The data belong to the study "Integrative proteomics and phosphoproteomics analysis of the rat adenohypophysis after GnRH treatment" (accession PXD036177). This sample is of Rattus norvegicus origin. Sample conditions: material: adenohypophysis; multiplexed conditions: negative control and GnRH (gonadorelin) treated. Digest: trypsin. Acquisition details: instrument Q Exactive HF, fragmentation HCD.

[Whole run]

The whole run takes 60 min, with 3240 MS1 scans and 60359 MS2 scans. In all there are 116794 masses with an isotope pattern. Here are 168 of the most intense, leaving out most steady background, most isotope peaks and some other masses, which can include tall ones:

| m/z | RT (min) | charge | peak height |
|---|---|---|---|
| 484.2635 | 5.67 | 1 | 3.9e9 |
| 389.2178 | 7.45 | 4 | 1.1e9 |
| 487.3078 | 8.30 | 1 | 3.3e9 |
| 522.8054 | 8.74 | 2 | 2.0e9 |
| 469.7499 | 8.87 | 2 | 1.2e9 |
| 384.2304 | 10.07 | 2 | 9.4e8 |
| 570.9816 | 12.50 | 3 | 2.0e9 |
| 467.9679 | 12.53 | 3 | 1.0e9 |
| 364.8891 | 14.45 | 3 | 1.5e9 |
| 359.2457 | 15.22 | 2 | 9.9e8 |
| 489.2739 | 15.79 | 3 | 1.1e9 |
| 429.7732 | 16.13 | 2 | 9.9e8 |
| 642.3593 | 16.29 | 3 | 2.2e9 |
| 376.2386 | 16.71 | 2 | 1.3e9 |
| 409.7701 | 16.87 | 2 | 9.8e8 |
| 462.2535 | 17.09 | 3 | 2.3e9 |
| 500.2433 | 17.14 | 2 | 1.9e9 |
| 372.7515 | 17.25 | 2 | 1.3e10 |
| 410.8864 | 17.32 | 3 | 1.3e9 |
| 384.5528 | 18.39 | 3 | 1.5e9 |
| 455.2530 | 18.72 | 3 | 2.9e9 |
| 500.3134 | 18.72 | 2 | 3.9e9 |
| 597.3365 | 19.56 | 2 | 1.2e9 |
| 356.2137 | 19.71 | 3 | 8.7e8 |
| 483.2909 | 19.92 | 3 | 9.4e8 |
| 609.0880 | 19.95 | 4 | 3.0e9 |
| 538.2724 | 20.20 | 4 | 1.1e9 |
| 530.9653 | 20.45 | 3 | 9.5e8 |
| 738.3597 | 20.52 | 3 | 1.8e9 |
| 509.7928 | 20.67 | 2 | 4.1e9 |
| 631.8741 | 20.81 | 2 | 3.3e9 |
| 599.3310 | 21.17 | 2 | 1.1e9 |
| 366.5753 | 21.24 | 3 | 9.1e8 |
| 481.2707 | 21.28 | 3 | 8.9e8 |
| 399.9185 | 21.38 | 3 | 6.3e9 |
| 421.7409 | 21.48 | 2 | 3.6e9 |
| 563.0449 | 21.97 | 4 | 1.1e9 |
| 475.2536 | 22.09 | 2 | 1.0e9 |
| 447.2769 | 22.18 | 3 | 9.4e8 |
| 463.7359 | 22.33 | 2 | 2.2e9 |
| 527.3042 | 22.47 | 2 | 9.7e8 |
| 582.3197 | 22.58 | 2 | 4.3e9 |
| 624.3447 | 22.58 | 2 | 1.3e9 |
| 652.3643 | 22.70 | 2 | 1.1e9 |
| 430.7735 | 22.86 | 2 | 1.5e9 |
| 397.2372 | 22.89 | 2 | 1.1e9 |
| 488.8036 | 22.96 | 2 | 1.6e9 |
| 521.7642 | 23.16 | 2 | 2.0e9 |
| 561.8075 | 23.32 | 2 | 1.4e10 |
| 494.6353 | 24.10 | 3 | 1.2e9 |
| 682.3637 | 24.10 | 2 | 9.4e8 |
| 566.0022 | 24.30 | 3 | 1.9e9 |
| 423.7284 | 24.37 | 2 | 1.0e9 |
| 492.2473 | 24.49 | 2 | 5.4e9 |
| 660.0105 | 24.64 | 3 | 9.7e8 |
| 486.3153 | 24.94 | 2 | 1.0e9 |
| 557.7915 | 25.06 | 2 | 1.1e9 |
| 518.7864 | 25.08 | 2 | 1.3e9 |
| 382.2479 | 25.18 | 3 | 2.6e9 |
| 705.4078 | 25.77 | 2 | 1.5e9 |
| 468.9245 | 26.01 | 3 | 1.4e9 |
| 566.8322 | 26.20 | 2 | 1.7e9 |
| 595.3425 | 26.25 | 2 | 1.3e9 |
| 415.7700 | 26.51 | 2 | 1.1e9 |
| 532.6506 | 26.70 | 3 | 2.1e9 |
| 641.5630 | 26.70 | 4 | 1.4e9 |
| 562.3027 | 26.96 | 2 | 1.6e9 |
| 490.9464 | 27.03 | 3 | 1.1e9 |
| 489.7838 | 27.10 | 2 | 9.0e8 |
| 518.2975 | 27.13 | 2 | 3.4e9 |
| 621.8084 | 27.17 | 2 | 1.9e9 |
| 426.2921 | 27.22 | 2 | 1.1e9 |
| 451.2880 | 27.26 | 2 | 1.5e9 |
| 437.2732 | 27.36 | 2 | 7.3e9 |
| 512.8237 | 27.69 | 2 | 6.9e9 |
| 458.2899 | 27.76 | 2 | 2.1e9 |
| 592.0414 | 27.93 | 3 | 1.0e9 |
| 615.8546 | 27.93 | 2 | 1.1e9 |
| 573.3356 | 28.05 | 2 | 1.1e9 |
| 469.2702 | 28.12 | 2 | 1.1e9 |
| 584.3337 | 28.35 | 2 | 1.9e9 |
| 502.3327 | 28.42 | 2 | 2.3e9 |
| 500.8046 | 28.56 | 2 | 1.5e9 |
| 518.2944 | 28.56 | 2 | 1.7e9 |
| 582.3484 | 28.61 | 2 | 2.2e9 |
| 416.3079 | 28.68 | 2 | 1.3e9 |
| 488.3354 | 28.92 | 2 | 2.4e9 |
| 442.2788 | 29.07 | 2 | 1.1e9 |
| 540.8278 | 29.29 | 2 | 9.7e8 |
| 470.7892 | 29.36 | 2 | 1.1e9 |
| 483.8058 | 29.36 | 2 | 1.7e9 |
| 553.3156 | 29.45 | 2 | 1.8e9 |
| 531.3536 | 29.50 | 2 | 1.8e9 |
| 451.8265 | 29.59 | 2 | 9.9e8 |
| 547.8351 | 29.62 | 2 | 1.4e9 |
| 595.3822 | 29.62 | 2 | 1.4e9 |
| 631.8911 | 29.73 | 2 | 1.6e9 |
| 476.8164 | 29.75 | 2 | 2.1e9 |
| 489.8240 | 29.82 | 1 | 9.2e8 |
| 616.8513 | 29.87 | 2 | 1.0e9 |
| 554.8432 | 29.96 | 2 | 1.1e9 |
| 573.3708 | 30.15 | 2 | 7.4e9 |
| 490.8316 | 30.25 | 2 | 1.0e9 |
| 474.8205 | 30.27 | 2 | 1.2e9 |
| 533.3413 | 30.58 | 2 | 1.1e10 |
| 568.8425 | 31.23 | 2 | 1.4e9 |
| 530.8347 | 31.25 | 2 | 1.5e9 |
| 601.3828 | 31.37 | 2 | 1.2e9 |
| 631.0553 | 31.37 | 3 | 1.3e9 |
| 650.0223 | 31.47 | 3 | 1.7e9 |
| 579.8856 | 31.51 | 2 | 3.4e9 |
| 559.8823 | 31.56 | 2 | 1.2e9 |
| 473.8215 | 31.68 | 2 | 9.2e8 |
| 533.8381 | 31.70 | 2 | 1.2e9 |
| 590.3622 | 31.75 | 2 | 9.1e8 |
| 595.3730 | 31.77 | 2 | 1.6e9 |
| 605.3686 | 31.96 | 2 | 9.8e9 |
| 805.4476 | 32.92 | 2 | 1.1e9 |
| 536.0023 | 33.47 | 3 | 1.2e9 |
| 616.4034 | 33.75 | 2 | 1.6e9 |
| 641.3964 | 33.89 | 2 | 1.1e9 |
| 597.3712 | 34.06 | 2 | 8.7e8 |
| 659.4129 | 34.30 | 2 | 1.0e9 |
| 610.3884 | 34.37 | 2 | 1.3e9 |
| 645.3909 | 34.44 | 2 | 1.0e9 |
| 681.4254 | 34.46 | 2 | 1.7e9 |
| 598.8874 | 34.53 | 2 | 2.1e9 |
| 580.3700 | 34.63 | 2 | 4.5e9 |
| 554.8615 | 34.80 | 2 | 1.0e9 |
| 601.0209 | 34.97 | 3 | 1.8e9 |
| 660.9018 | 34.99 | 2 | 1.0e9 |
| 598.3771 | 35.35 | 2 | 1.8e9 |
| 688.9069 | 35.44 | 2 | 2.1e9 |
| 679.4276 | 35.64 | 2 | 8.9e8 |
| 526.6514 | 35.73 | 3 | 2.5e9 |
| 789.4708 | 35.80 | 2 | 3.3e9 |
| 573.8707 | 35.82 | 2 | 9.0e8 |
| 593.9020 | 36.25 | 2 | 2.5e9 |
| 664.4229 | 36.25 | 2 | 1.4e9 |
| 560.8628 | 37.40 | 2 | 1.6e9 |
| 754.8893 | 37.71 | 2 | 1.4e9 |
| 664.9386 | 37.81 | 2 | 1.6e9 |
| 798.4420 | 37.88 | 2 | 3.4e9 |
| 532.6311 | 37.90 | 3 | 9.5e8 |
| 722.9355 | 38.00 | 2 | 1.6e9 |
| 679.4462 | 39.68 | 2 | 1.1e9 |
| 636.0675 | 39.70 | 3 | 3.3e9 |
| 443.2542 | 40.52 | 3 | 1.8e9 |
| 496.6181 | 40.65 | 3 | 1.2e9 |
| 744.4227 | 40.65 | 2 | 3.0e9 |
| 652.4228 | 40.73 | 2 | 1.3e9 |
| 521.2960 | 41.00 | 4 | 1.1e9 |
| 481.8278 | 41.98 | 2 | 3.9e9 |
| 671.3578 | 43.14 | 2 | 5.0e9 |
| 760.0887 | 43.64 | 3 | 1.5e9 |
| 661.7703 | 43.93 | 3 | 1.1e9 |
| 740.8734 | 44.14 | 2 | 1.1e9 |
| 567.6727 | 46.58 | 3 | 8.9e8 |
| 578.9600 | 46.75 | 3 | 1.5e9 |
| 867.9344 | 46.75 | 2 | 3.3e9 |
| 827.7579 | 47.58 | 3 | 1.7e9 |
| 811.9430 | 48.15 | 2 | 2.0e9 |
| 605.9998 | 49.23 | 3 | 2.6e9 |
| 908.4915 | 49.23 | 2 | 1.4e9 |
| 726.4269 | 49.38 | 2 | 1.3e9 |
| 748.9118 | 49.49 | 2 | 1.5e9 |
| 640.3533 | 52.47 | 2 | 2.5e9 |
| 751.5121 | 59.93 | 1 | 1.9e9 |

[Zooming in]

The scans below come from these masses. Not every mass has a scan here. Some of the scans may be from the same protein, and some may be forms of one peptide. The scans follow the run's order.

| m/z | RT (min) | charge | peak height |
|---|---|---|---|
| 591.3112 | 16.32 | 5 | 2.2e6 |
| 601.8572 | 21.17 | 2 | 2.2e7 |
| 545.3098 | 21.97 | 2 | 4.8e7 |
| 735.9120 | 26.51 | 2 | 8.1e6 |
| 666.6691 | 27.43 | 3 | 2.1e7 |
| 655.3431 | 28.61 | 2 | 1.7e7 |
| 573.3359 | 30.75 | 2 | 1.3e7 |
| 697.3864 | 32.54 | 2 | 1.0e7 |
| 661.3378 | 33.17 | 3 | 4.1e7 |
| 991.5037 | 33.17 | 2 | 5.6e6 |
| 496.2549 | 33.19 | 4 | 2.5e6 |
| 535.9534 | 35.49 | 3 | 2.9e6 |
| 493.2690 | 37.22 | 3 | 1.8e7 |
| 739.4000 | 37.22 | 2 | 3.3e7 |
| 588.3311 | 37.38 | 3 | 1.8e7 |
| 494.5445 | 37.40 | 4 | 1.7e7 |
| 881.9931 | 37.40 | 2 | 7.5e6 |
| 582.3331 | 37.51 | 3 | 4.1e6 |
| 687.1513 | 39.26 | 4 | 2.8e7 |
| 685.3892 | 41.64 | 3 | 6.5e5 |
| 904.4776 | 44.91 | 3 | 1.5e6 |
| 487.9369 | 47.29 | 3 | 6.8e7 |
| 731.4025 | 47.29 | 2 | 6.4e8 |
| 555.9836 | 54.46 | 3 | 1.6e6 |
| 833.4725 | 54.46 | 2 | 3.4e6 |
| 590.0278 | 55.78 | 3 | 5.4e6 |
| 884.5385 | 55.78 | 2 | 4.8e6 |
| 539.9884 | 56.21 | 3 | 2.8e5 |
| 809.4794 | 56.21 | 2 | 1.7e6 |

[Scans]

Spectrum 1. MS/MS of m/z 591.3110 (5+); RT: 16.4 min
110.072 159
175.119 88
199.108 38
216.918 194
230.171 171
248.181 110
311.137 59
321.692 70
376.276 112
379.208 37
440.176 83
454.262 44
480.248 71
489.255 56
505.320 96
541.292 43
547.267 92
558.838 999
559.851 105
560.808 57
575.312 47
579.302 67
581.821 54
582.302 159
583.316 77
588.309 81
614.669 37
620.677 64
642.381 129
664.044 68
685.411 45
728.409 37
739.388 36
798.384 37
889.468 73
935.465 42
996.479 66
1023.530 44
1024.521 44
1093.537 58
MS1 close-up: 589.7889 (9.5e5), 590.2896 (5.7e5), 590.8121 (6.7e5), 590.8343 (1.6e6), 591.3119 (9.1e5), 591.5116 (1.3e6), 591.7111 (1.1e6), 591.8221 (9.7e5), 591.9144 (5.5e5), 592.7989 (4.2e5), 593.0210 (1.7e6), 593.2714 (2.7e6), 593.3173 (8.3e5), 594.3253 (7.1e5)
Shortlist:
1) [+229.1629]-SHSPTHTPTPETK[+229.1629]PPTEDELHR [very likely, 90%]
From: Regulator of G-protein signaling 7 (Rgs7, P49803)
Assignments:
230.171	whole tag
110.072	H immonium
547.267	y9++
175.119	y1
588.309	b9++
889.468	y13++
480.248	b7-H2O++
579.302	b9-H2O++
996.479	y8
620.677	b13+++
1093.537	y9
489.255	b7++
685.411	internal PETK[+229.1629]
454.262	b2
541.292	b3
798.384	y6
739.388	b5

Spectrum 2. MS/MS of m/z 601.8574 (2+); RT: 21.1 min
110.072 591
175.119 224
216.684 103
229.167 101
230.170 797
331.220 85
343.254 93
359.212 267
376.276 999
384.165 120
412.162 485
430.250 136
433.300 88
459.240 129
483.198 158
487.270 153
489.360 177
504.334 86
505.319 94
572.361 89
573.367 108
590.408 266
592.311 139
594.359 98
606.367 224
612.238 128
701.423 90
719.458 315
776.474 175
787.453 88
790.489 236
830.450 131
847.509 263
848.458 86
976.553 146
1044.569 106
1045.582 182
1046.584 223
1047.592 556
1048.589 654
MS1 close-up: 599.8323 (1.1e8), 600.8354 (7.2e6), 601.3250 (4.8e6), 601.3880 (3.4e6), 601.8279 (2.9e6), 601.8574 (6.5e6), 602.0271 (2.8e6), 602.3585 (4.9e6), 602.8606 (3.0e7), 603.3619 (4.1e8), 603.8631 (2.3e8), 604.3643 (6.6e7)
Shortlist:
1) [+229.1629]-LQTSQLQR [toss-up, 60%]
2) none of these [toss-up, 40%]
From: Trafficking protein particle complex subunit 13 (Trappc13, Q5M887), if the peptide is right
Assignments:
230.170	whole tag
175.119	y1
343.254	b1
572.361	b3
787.453	b5

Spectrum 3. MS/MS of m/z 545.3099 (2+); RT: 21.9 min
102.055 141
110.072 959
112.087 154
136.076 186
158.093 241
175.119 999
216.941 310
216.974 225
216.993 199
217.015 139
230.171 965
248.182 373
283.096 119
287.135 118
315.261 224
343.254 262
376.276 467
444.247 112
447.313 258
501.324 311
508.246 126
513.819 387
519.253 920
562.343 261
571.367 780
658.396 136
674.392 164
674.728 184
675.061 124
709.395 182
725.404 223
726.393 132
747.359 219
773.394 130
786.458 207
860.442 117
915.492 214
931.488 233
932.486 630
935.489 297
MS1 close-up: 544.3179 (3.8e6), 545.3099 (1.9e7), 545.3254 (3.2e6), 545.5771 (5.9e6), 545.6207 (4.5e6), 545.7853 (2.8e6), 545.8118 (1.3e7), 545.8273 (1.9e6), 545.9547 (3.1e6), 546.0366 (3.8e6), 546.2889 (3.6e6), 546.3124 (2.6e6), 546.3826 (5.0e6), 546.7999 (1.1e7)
Shortlist:
1) [+229.1629]-ILDSQER [very likely, 95%]
From: Regulator of G-protein signaling 7 (Rgs7, P49803)
Assignments:
175.119	y1
230.171	whole tag
519.253	y4
571.367	b3
343.254	b1
158.093	y1-NH3
315.261	a1
747.359	y6
915.492	b6
786.458	b5
112.087	R-NH3 immonium
102.055	E immonium
658.396	b4
287.135	y2-NH3

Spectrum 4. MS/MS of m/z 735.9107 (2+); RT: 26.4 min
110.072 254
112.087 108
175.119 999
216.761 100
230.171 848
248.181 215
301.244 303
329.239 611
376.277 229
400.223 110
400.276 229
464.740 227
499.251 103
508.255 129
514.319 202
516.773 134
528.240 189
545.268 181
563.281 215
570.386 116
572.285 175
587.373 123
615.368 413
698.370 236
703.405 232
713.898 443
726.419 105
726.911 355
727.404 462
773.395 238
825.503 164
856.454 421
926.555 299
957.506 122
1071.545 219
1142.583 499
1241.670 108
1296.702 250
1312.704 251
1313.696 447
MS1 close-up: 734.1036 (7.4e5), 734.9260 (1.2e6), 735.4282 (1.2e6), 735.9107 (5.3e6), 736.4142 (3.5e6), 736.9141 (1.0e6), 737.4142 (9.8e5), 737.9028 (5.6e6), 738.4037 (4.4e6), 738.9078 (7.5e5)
Shortlist:
1) [+229.1629]-VANTPLTPASDR [near certain, 99%]
From: Zinc fingers and homeoboxes protein 2 (Zhx2, Q80VX4)
Assignments:
175.119	y1
230.171	whole tag
329.239	b1
1142.583	y11
727.404	precursor-NH3++
856.454	y8
615.368	b4
726.911	precursor-H2O++
301.244	a1
926.555	b7
1296.702	b11
400.276	b2
1071.545	y10
563.281	y11-NH3++
514.319	b3
528.240	y5-NH3
545.268	y5
825.503	b6
587.373	a4
957.506	y9
112.087	R-NH3 immonium

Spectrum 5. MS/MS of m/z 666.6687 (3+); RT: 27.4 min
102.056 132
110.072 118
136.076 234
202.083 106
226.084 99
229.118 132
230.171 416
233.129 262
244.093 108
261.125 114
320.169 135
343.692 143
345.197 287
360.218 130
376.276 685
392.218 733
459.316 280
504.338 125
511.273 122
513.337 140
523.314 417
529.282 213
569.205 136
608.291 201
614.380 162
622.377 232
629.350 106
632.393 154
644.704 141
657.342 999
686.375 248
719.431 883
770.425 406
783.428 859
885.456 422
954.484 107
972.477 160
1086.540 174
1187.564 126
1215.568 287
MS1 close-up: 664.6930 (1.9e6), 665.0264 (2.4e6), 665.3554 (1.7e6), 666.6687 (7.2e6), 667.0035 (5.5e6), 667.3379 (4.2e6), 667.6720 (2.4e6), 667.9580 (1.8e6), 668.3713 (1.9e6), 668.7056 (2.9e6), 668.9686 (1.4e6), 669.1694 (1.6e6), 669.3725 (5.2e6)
Shortlist:
1) [+229.1629]-DPSQIDSNEPYM[+15.9949]K[+229.1629] [near certain, 99%]
From: Eukaryotic translation initiation factor 3 subunit I (Eif3i, B0BNA7)
Assignments:
657.342	b4
719.431	y4-CH4SO
783.428	y4
392.218	y4++
376.276	y1
885.456	b6
523.314	y2
230.171	whole tag
770.425	b5
345.197	b1
1215.568	b9
459.316	y2-CH4SO
233.129	internal PY-CO
686.375	y3
136.076	Y immonium
622.377	y3-CH4SO
529.282	b3
972.477	b7
343.692	y3++
102.056	E immonium
229.118	internal ID
360.218	y4-CH4SO++
511.273	b3-H2O
261.125	internal PY
244.093	internal NE
954.484	b7-H2O
629.350	a4
202.083	internal SN
226.084	internal NE-H2O

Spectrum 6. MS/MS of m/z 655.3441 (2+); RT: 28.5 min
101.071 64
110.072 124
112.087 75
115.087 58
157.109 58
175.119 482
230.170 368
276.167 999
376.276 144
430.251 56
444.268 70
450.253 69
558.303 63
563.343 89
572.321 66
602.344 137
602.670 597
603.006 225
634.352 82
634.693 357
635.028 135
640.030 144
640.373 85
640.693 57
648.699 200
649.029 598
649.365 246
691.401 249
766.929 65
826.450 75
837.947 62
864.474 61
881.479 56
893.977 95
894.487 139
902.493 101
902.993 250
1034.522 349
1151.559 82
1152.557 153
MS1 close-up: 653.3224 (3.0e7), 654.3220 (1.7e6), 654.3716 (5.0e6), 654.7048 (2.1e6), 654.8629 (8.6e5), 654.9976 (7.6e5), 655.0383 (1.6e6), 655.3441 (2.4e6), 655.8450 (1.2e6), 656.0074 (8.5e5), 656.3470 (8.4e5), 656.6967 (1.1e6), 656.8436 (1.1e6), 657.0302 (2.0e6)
Shortlist:
1) [+229.1629]-GYLQPMDTR [near certain, 98%]
From: Trafficking protein particle complex subunit 13 (Trappc13, Q5M887)
Assignments:
276.167	y2
175.119	y1
230.170	whole tag
1034.522	b7
691.401	b4
563.343	b3
112.087	R-NH3 immonium
450.253	b2
101.071	Q immonium
157.109	y1-H2O

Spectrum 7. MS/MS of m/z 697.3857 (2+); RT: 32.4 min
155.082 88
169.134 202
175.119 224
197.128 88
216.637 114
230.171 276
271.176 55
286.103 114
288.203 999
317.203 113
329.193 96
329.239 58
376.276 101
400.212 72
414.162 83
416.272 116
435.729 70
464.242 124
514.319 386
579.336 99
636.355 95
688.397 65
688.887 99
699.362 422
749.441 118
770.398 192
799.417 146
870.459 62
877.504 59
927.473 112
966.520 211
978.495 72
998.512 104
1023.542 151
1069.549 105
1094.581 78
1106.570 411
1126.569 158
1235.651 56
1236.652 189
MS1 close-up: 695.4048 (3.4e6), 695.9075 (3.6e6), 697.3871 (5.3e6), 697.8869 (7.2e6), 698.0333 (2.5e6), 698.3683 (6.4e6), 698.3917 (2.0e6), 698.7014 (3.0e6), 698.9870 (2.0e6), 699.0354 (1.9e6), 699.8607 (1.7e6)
Shortlist:
1) [+229.1629]-SVYGLQNDIR [near certain, 99%]
From: Regulator of G-protein signaling 7 (Rgs7, P49803)
Assignments:
288.203	y2
1106.570	b8
230.171	whole tag
175.119	y1
749.441	b5
416.272	b2
317.203	b1
579.336	b3
636.355	b4
978.495	y8
877.504	b6
271.176	y2-NH3

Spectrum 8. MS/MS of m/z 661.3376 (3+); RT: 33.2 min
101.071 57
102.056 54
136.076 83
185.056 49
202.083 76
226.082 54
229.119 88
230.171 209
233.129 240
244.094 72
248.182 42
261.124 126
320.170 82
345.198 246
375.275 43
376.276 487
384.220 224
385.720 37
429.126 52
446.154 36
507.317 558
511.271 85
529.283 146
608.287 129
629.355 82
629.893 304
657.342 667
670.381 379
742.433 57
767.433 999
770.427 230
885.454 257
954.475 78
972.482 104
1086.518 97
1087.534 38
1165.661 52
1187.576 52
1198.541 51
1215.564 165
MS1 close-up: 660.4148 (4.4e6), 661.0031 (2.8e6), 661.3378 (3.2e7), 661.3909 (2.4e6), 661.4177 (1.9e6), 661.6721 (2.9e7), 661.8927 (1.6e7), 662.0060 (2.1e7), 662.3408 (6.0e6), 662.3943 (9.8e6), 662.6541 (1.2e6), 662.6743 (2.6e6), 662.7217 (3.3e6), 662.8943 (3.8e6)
Relative to scan 5, the neutral mass is about 15.99 Da lighter. Shared peaks include that scan's b1, b3, b4, b5, b6, b7, b9 and y1. Shifted by that mass, divided by the ion's charge: scan 5's y2 to 507.317, y3 to 670.381, y4 to 767.433, y4++ to 384.220.
Shortlist:
1) [+229.1629]-DPSQIDSNEPYMK[+229.1629] [near certain, 99%]
From: Eukaryotic translation initiation factor 3 subunit I (Eif3i, B0BNA7)
Assignments:
767.433	y4
657.342	b4
507.317	y2
376.276	y1
670.381	y3
885.454	b6
345.198	b1
233.129	internal PY-CO
770.427	b5
384.220	y4++
230.171	whole tag
1215.564	b9
529.283	b3
261.124	internal PY
972.482	b7
229.119	internal ID
511.271	b3-H2O
136.076	Y immonium
954.475	b7-H2O
202.083	internal SN
244.094	internal NE
101.071	Q immonium
742.433	a5
102.056	E immonium
226.082	internal NE-H2O
1187.576	a9
1198.541	b9-NH3
446.154	internal DSNE

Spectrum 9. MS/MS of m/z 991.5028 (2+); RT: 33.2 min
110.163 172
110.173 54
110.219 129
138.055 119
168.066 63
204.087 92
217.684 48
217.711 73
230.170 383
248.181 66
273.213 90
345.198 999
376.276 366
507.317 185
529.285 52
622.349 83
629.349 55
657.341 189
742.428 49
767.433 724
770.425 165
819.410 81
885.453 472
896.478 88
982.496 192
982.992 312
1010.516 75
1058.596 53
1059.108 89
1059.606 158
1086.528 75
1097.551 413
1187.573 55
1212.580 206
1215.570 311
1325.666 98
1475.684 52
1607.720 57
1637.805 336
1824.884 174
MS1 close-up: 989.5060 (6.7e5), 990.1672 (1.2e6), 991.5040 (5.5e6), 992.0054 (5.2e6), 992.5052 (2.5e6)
The same neutral mass as scan 8, at another charge and at about the same time. Shared peaks include scan 8's b3, b4, b5, b6, b9, y1, y2 and y4.
Shortlist:
1) [+229.1629]-DPSQIDSNEPYMK[+229.1629] [near certain, 99%]
From: Eukaryotic translation initiation factor 3 subunit I (Eif3i, B0BNA7)
Assignments:
345.198	b1
767.433	y4
885.453	b6
1097.551	y7
230.170	whole tag
376.276	y1
1637.805	y12
982.992	precursor-NH3++
1215.570	b9
1212.580	y8
982.496	precursor-H2O++
657.341	b4
507.317	y2
770.425	b5
1325.666	y9
896.478	y5
819.410	y12++
1086.528	b8
1010.516	y6
1187.573	a9
629.349	a4
1475.684	b11
529.285	b3
742.428	a5

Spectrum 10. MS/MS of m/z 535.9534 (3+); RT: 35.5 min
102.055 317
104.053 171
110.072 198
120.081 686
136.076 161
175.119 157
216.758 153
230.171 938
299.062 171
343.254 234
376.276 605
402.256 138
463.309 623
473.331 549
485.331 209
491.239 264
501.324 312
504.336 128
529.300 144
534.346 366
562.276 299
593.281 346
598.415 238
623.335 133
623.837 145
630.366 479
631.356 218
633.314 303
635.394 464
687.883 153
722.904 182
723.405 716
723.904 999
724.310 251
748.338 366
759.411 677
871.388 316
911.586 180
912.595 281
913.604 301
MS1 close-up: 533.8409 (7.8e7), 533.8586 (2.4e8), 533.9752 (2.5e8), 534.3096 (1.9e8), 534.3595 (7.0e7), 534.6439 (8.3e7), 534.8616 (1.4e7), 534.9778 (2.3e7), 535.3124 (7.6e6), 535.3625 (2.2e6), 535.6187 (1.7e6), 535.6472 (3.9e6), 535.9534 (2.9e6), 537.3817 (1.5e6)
Shortlist:
1) [+229.1629]-DM[+15.9949]TMFVTASK[+229.1629] selected as M+1 [near certain, 98%]
From: Eukaryotic translation initiation factor 3 subunit I (Eif3i, B0BNA7)
Assignments:
230.171	whole tag
120.081	F immonium
463.309	y2
376.276	y1
635.394	y4
534.346	y3
593.281	b3
871.388	b5
104.053	M immonium

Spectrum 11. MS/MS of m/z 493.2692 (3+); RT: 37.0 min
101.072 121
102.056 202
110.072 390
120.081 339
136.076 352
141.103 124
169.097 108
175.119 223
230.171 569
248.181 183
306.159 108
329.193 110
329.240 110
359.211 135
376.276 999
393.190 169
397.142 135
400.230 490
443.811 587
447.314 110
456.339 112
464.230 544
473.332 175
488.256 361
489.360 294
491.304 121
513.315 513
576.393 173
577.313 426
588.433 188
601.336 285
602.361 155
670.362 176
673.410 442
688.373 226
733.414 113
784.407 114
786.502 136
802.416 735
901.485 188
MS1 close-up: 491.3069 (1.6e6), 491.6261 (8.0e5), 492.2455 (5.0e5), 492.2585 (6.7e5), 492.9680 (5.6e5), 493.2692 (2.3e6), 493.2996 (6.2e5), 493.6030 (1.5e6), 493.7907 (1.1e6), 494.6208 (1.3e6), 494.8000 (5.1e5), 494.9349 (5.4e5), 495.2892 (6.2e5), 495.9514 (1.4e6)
Shortlist:
1) [+229.1629]-EELSNVLAAM[+15.9949]R [near certain, 99%]
From: Large ribosomal subunit protein eL36 (Rpl36, P39032)
Assignments:
802.416	b5
230.171	whole tag
464.230	y4
513.315	y5-CH4SO
400.230	y4-CH4SO
577.313	y5
488.256	b2
601.336	b3
688.373	b4
175.119	y1
102.056	E immonium
901.485	b6
670.362	b4-H2O
393.190	y3
359.211	b1
784.407	b5-H2O
329.193	y3-CH4SO

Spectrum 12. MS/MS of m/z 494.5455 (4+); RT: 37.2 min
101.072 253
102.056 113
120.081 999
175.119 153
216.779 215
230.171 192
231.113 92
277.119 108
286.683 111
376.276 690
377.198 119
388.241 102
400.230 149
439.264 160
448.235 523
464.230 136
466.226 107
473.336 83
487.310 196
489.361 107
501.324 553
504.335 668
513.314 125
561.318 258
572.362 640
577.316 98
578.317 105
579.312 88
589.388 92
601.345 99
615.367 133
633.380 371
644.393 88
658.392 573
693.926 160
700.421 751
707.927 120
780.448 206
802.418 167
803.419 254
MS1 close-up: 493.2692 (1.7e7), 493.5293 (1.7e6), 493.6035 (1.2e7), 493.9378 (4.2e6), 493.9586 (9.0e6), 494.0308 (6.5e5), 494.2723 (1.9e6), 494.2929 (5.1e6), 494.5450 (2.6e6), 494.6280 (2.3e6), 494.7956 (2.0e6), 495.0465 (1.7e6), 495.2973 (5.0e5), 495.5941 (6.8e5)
Shortlist:
1) [+229.1629]-K[+229.1629]REELSNVLAAMR [likely, 70%]
2) none of these [long shot, 30%]
From: Large ribosomal subunit protein eL36 (Rpl36, P39032), if the peptide is right
Assignments:
658.392	b7++
448.235	y4
561.318	y5
230.171	whole tag
439.264	b7+++
175.119	y1
707.927	b8++
377.198	y3
102.056	E immonium
Looks chimeric with: [+229.1629]-ASLAQFEQK[+229.1629], charge 3, m/z 493.96; its peaks: y1 376.276, b2 388.241, b3 501.324, y2 504.335, b4 572.362, y3 633.380, b5 700.421, y4 780.448

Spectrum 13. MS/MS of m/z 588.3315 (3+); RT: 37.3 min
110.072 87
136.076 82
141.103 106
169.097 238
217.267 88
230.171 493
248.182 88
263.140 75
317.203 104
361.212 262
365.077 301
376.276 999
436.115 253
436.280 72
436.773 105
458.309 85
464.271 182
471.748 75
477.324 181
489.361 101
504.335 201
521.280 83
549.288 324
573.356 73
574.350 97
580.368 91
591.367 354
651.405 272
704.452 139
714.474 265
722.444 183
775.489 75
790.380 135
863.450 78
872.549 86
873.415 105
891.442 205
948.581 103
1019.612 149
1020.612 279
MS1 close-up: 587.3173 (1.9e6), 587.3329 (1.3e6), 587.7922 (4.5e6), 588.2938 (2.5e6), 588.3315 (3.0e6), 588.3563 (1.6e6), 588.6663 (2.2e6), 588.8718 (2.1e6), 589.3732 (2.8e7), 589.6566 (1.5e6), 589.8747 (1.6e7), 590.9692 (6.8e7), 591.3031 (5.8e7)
Shortlist:
1) [+229.1629]-DGFPSGTPALNTK[+229.1629] [near certain, 99%]
From: Serine/threonine-protein kinase PAK 2 (Pak2, Q64303)
Assignments:
376.276	y1
230.171	whole tag
591.367	y3
549.288	b3
169.097	internal PA
891.442	b7
477.324	y2
704.452	y4
141.103	internal PA-CO
436.773	y6++
317.203	a1
872.549	y6
863.450	a7
775.489	y5
573.356	y3-H2O

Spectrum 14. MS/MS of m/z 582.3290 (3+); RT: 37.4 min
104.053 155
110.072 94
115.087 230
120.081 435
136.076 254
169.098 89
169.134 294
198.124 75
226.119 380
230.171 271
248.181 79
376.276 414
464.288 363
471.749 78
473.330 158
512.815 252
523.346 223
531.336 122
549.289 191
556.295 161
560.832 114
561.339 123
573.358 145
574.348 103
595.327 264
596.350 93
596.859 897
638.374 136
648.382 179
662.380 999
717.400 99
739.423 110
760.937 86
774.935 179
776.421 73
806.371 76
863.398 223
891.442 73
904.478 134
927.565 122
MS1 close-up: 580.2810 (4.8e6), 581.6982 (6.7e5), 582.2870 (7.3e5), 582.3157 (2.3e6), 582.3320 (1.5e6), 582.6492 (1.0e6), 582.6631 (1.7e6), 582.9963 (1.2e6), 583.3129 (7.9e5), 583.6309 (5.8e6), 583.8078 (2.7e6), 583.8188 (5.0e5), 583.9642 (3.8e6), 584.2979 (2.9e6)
Shortlist:
1) [+229.1629]-DGFPSGTPALNT[-18.0106]K[+229.1629] [long shot, 35%]
2) none of these [likely, 65%]
From: Serine/threonine-protein kinase PAK 2 (Pak2, Q64303), if the peptide is right
Assignments:
120.081	F immonium
376.276	y1
230.171	whole tag
549.289	b3
573.358	y3
891.442	b7

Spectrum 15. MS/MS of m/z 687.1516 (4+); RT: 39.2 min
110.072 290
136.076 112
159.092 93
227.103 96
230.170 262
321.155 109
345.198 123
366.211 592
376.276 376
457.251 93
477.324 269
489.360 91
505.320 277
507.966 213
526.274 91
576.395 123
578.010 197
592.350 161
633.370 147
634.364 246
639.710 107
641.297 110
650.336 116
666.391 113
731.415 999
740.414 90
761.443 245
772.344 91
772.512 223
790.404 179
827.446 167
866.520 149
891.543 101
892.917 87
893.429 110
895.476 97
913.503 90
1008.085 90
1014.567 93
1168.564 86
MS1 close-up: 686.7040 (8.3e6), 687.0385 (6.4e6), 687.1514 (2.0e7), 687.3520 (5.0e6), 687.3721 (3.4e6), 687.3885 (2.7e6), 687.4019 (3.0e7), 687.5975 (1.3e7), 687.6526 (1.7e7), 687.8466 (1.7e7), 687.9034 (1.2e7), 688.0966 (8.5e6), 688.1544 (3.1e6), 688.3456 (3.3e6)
Shortlist:
1) [+229.1629]-DPLSANHSLK[+229.1629]PLPSVPEEK[+229.1629] [near certain, 99%]
From: Serine/threonine-protein kinase PAK 2 (Pak2, Q64303)
Assignments:
731.415	y4
366.211	y4++
376.276	y1
110.072	H immonium
505.320	y2
230.170	whole tag
634.364	y3
761.443	b10++
507.966	b10+++
578.010	b12+++
827.446	b6
866.520	b12++
345.198	b1
891.543	y12++
227.103	internal PE
1014.567	y7
526.274	b8++
1008.085	b15++

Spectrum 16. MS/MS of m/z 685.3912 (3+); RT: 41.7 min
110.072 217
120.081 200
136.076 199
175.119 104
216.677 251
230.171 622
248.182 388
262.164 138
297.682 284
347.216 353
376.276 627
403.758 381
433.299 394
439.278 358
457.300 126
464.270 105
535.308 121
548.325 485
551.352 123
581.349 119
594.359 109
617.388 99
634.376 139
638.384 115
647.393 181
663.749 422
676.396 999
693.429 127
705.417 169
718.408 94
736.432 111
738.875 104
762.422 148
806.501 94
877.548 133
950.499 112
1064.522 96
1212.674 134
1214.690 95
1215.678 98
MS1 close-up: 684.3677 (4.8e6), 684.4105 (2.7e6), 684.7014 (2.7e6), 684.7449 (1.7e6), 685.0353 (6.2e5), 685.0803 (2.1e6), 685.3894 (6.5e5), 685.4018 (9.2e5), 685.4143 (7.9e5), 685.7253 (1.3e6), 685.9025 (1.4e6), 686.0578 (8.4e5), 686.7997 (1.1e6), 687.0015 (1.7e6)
Shortlist:
1) [+229.1629]-VGHAVLAINGMDVN[+0.9840]GK[+229.1629] [near certain, 99%]
From: Trafficking protein particle complex subunit 4 (Trappc4, Q69BT7)
Assignments:
376.276	y1
230.171	whole tag
548.325	y3
433.299	y2
403.758	b6++
439.278	b7++
347.216	b5++
297.682	b4++
110.072	H immonium
647.393	y4
762.422	y5
262.164	b3++
877.548	b7
693.429	b5
581.349	b10++
594.359	b4
1064.522	y8

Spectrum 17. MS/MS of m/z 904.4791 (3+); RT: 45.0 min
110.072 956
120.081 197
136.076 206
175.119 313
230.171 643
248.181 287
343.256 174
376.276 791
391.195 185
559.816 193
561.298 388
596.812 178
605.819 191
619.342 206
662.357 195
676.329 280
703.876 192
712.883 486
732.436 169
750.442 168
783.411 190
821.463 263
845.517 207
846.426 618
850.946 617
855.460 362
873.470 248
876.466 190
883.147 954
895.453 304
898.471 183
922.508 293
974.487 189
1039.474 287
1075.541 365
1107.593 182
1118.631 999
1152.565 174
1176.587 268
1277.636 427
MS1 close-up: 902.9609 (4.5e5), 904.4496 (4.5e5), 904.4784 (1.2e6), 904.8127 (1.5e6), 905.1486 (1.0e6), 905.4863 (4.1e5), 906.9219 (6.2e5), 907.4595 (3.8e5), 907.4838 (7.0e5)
Shortlist:
1) [+229.1629]-QNFLLFDM[+15.9949]TTHPVTNTTEK[+229.1629] [very likely, 90%]
From: Golgi phosphoprotein 3-like (Golph3l, Q66H74)
Assignments:
1118.631	y8
110.072	H immonium
883.147	precursor-CH4SO+++
376.276	y1
230.171	whole tag
895.453	b13++
922.508	y6
821.463	y5
845.517	b5
619.342	b3
120.081	F immonium
559.816	y8++
898.471	precursor-H2O+++
1107.593	b7
732.436	b4

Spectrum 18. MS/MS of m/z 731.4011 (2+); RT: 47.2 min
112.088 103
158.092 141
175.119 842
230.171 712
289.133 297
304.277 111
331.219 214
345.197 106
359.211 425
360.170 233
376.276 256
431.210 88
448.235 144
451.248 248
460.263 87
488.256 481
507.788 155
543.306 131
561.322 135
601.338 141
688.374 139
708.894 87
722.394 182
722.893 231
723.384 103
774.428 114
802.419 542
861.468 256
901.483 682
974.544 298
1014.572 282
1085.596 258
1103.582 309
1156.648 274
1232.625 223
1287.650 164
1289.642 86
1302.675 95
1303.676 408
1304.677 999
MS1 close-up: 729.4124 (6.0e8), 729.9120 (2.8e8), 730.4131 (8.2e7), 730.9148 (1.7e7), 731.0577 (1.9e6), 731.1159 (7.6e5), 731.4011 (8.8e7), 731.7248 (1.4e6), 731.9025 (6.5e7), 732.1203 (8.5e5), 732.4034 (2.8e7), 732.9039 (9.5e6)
Against scan 11, the neutral mass is about 16.00 Da lighter. The peaks in common include scan 11's b1, b2, b3, b4, b5, b6 and y1. Moved by the same mass: scan 11's y4 to 448.235, y5 to 561.322.
Shortlist:
1) [+229.1629]-EELSNVLAAMR [near certain, 99%]
From: Large ribosomal subunit protein eL36 (Rpl36, P39032)
Assignments:
175.119	y1
230.171	whole tag
901.483	b6
802.419	b5
488.256	b2
359.211	b1
1103.582	y10
974.544	y9
289.133	y2-NH3
1014.572	b7
1156.648	b9
1085.596	b8
861.468	y8
360.170	y3-NH3
722.893	precursor-NH3++
331.219	a1
722.394	precursor-H2O++
448.235	y4
601.338	b3
158.092	y1-NH3
688.374	b4
561.322	y5
774.428	y7
112.088	R-NH3 immonium
431.210	y4-NH3
460.263	a2

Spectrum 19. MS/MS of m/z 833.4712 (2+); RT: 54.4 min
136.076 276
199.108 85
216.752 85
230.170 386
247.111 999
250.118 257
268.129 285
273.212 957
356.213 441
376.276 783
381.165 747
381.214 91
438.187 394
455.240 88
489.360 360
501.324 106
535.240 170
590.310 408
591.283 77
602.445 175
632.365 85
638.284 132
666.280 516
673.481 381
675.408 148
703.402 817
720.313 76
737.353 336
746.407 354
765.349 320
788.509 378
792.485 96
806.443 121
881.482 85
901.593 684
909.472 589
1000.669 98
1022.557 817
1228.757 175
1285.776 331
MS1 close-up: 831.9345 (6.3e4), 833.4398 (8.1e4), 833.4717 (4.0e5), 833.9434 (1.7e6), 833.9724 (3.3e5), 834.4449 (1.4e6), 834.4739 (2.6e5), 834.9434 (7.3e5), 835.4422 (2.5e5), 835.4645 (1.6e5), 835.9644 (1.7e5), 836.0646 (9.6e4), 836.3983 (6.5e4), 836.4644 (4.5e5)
Shortlist:
1) [+229.1629]-C[+47.9847]GPMVLDALIK[+229.1629] [very likely, 90%]
From: Succinate dehydrogenase [ubiquinone] iron-sulfur subunit, mitochondrial (Sdhb, P21913)
Assignments:
376.276	y1
381.165	b1
901.593	y6
666.280	b4
438.187	b2
230.170	whole tag
673.481	y4
788.509	y5
489.360	y2
737.353	a5
1285.776	y10
765.349	b5
1228.757	y9
602.445	y3
535.240	b3
638.284	a4
1000.669	y7

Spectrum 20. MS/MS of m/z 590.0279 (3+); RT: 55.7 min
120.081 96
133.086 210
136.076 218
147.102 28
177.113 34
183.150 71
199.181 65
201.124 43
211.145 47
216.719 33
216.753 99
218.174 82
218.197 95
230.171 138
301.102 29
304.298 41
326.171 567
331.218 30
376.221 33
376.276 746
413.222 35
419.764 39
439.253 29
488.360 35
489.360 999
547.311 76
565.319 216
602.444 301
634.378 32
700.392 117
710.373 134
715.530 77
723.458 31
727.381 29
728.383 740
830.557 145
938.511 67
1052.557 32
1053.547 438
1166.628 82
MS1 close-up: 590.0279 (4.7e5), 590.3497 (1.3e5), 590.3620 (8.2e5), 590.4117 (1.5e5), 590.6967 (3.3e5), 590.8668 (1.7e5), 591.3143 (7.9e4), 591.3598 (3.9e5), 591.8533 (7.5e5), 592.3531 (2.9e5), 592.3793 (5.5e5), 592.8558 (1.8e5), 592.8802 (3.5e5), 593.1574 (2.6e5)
Shortlist:
1) [+229.1629]-TFSYPLDLLLK[+229.1629] [near certain, 99%]
From: Trafficking protein particle complex subunit 4 (Trappc4, Q69BT7)
Assignments:
489.360	y2
376.276	y1
728.383	b4
326.171	internal PLD
1053.547	b7
602.444	y3
136.076	Y immonium
565.319	b3
830.557	y5
230.171	whole tag
710.373	b4-H2O
700.392	a4
120.081	F immonium
1166.628	b8
715.530	y4
547.311	b3-H2O
183.150	internal PL-CO
938.511	b6
211.145	internal PL
331.218	b1
439.253	internal PLDL

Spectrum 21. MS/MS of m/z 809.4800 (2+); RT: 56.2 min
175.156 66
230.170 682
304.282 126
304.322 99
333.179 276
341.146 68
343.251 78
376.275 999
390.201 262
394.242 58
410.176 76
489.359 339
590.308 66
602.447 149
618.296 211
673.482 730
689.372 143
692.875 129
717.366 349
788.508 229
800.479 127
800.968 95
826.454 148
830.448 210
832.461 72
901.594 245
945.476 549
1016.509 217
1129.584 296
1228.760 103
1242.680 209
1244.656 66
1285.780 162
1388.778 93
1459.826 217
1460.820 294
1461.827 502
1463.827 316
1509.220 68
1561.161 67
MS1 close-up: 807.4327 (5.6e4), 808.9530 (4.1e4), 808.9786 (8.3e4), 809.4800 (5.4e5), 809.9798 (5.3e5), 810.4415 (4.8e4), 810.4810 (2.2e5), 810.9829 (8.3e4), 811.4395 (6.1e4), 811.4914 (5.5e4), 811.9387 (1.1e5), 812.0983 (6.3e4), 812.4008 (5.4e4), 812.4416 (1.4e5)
Relative to scan 19, this peptide measures about 47.98 Da lighter. Recurring here: that scan's y1, y2, y3, y4, y5, y6, y9 and y10. Moved by the same mass: scan 19's b1 to 333.179, b2 to 390.201, b4 to 618.296, b5 to 717.366.
Shortlist:
1) [+229.1629]-CGPMVLDALIK[+229.1629] [near certain, 99%]
From: Succinate dehydrogenase [ubiquinone] iron-sulfur subunit, mitochondrial (Sdhb, P21913)
Assignments:
376.275	y1
673.482	y4
230.170	whole tag
945.476	b7
717.366	b5
489.359	y2
1129.584	b9
333.179	b1
390.201	b2
901.594	y6
788.508	y5
1016.509	b8
618.296	b4
830.448	b6
1242.680	b10
1285.780	y10
602.447	y3
689.372	a5
800.479	precursor-H2O++
1228.760	y9
800.968	precursor-NH3++

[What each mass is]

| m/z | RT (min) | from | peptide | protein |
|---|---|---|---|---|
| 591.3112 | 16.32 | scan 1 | [+229.1629]-SHSPTHTPTPETK[+229.1629]PPTEDELHR | Rgs7 |
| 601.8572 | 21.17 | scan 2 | [+229.1629]-LQTSQLQR (uncertain) | Trappc13, if the peptide is right |
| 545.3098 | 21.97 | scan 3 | [+229.1629]-ILDSQER | Rgs7 |
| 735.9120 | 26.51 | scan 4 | [+229.1629]-VANTPLTPASDR | Zhx2 |
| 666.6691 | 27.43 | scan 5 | [+229.1629]-DPSQIDSNEPYM[+15.9949]K[+229.1629] | Eif3i |
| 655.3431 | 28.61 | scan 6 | [+229.1629]-GYLQPMDTR | Trappc13 |
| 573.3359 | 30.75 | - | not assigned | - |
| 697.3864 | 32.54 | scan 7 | [+229.1629]-SVYGLQNDIR | Rgs7 |
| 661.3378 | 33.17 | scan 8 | [+229.1629]-DPSQIDSNEPYMK[+229.1629] | Eif3i |
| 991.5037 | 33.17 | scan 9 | [+229.1629]-DPSQIDSNEPYMK[+229.1629] | Eif3i |
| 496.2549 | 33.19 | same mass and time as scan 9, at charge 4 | [+229.1629]-DPSQIDSNEPYMK[+229.1629] | Eif3i |
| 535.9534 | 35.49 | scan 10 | [+229.1629]-DM[+15.9949]TMFVTASK[+229.1629] selected as M+1 | Eif3i |
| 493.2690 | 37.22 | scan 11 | [+229.1629]-EELSNVLAAM[+15.9949]R | Rpl36 |
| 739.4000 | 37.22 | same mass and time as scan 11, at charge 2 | [+229.1629]-EELSNVLAAM[+15.9949]R | Rpl36 |
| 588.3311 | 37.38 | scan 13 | [+229.1629]-DGFPSGTPALNTK[+229.1629] | Pak2 |
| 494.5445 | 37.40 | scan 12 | [+229.1629]-K[+229.1629]REELSNVLAAMR (uncertain) | Rpl36, if the peptide is right |
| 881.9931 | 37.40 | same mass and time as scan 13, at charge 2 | [+229.1629]-DGFPSGTPALNTK[+229.1629] | Pak2 |
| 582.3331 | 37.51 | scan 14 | [+229.1629]-DGFPSGTPALNT[-18.0106]K[+229.1629] (only a guess) | Pak2, if the peptide is right |
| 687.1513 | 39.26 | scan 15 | [+229.1629]-DPLSANHSLK[+229.1629]PLPSVPEEK[+229.1629] | Pak2 |
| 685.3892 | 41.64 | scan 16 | [+229.1629]-VGHAVLAINGMDVN[+0.9840]GK[+229.1629] | Trappc4 |
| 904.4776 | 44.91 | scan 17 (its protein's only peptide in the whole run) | [+229.1629]-QNFLLFDM[+15.9949]TTHPVTNTTEK[+229.1629] | Golph3l (rests on one peptide) |
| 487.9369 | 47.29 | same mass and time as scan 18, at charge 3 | [+229.1629]-EELSNVLAAMR | Rpl36 |
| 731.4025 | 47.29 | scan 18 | [+229.1629]-EELSNVLAAMR | Rpl36 |
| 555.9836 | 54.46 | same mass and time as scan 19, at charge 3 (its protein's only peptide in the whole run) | [+229.1629]-C[+47.9847]GPMVLDALIK[+229.1629] | Sdhb (rests on one peptide) |
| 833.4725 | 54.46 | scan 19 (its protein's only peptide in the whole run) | [+229.1629]-C[+47.9847]GPMVLDALIK[+229.1629] | Sdhb (rests on one peptide) |
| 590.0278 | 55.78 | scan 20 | [+229.1629]-TFSYPLDLLLK[+229.1629] | Trappc4 |
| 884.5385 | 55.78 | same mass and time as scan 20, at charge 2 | [+229.1629]-TFSYPLDLLLK[+229.1629] | Trappc4 |
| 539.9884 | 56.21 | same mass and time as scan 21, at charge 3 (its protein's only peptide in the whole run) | [+229.1629]-CGPMVLDALIK[+229.1629] | Sdhb (rests on one peptide) |
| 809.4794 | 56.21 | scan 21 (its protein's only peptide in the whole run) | [+229.1629]-CGPMVLDALIK[+229.1629] | Sdhb (rests on one peptide) |

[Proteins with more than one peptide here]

- Scans 1, 3 and 7: 3 peptides of Regulator of G-protein signaling 7 (Rgs7, P49803). These scans cover residues 188-194 and 229-260 of its 477 residues.
- Scans 5, 8, 9 and 10: 2 peptides of Eukaryotic translation initiation factor 3 subunit I (Eif3i, B0BNA7). These scans cover residues 129-141 and 199-208 of its 325 residues.
- Scans 13 and 15: 2 peptides of Serine/threonine-protein kinase PAK 2 (Pak2, Q64303). These scans cover residues 29-47 and 148-160 of its 524 residues. Scan 14 may belong here too.
- Scans 16 and 20: 2 peptides of Trafficking protein particle complex subunit 4 (Trappc4, Q69BT7). These scans cover residues 31-41 and 59-74 of its 219 residues.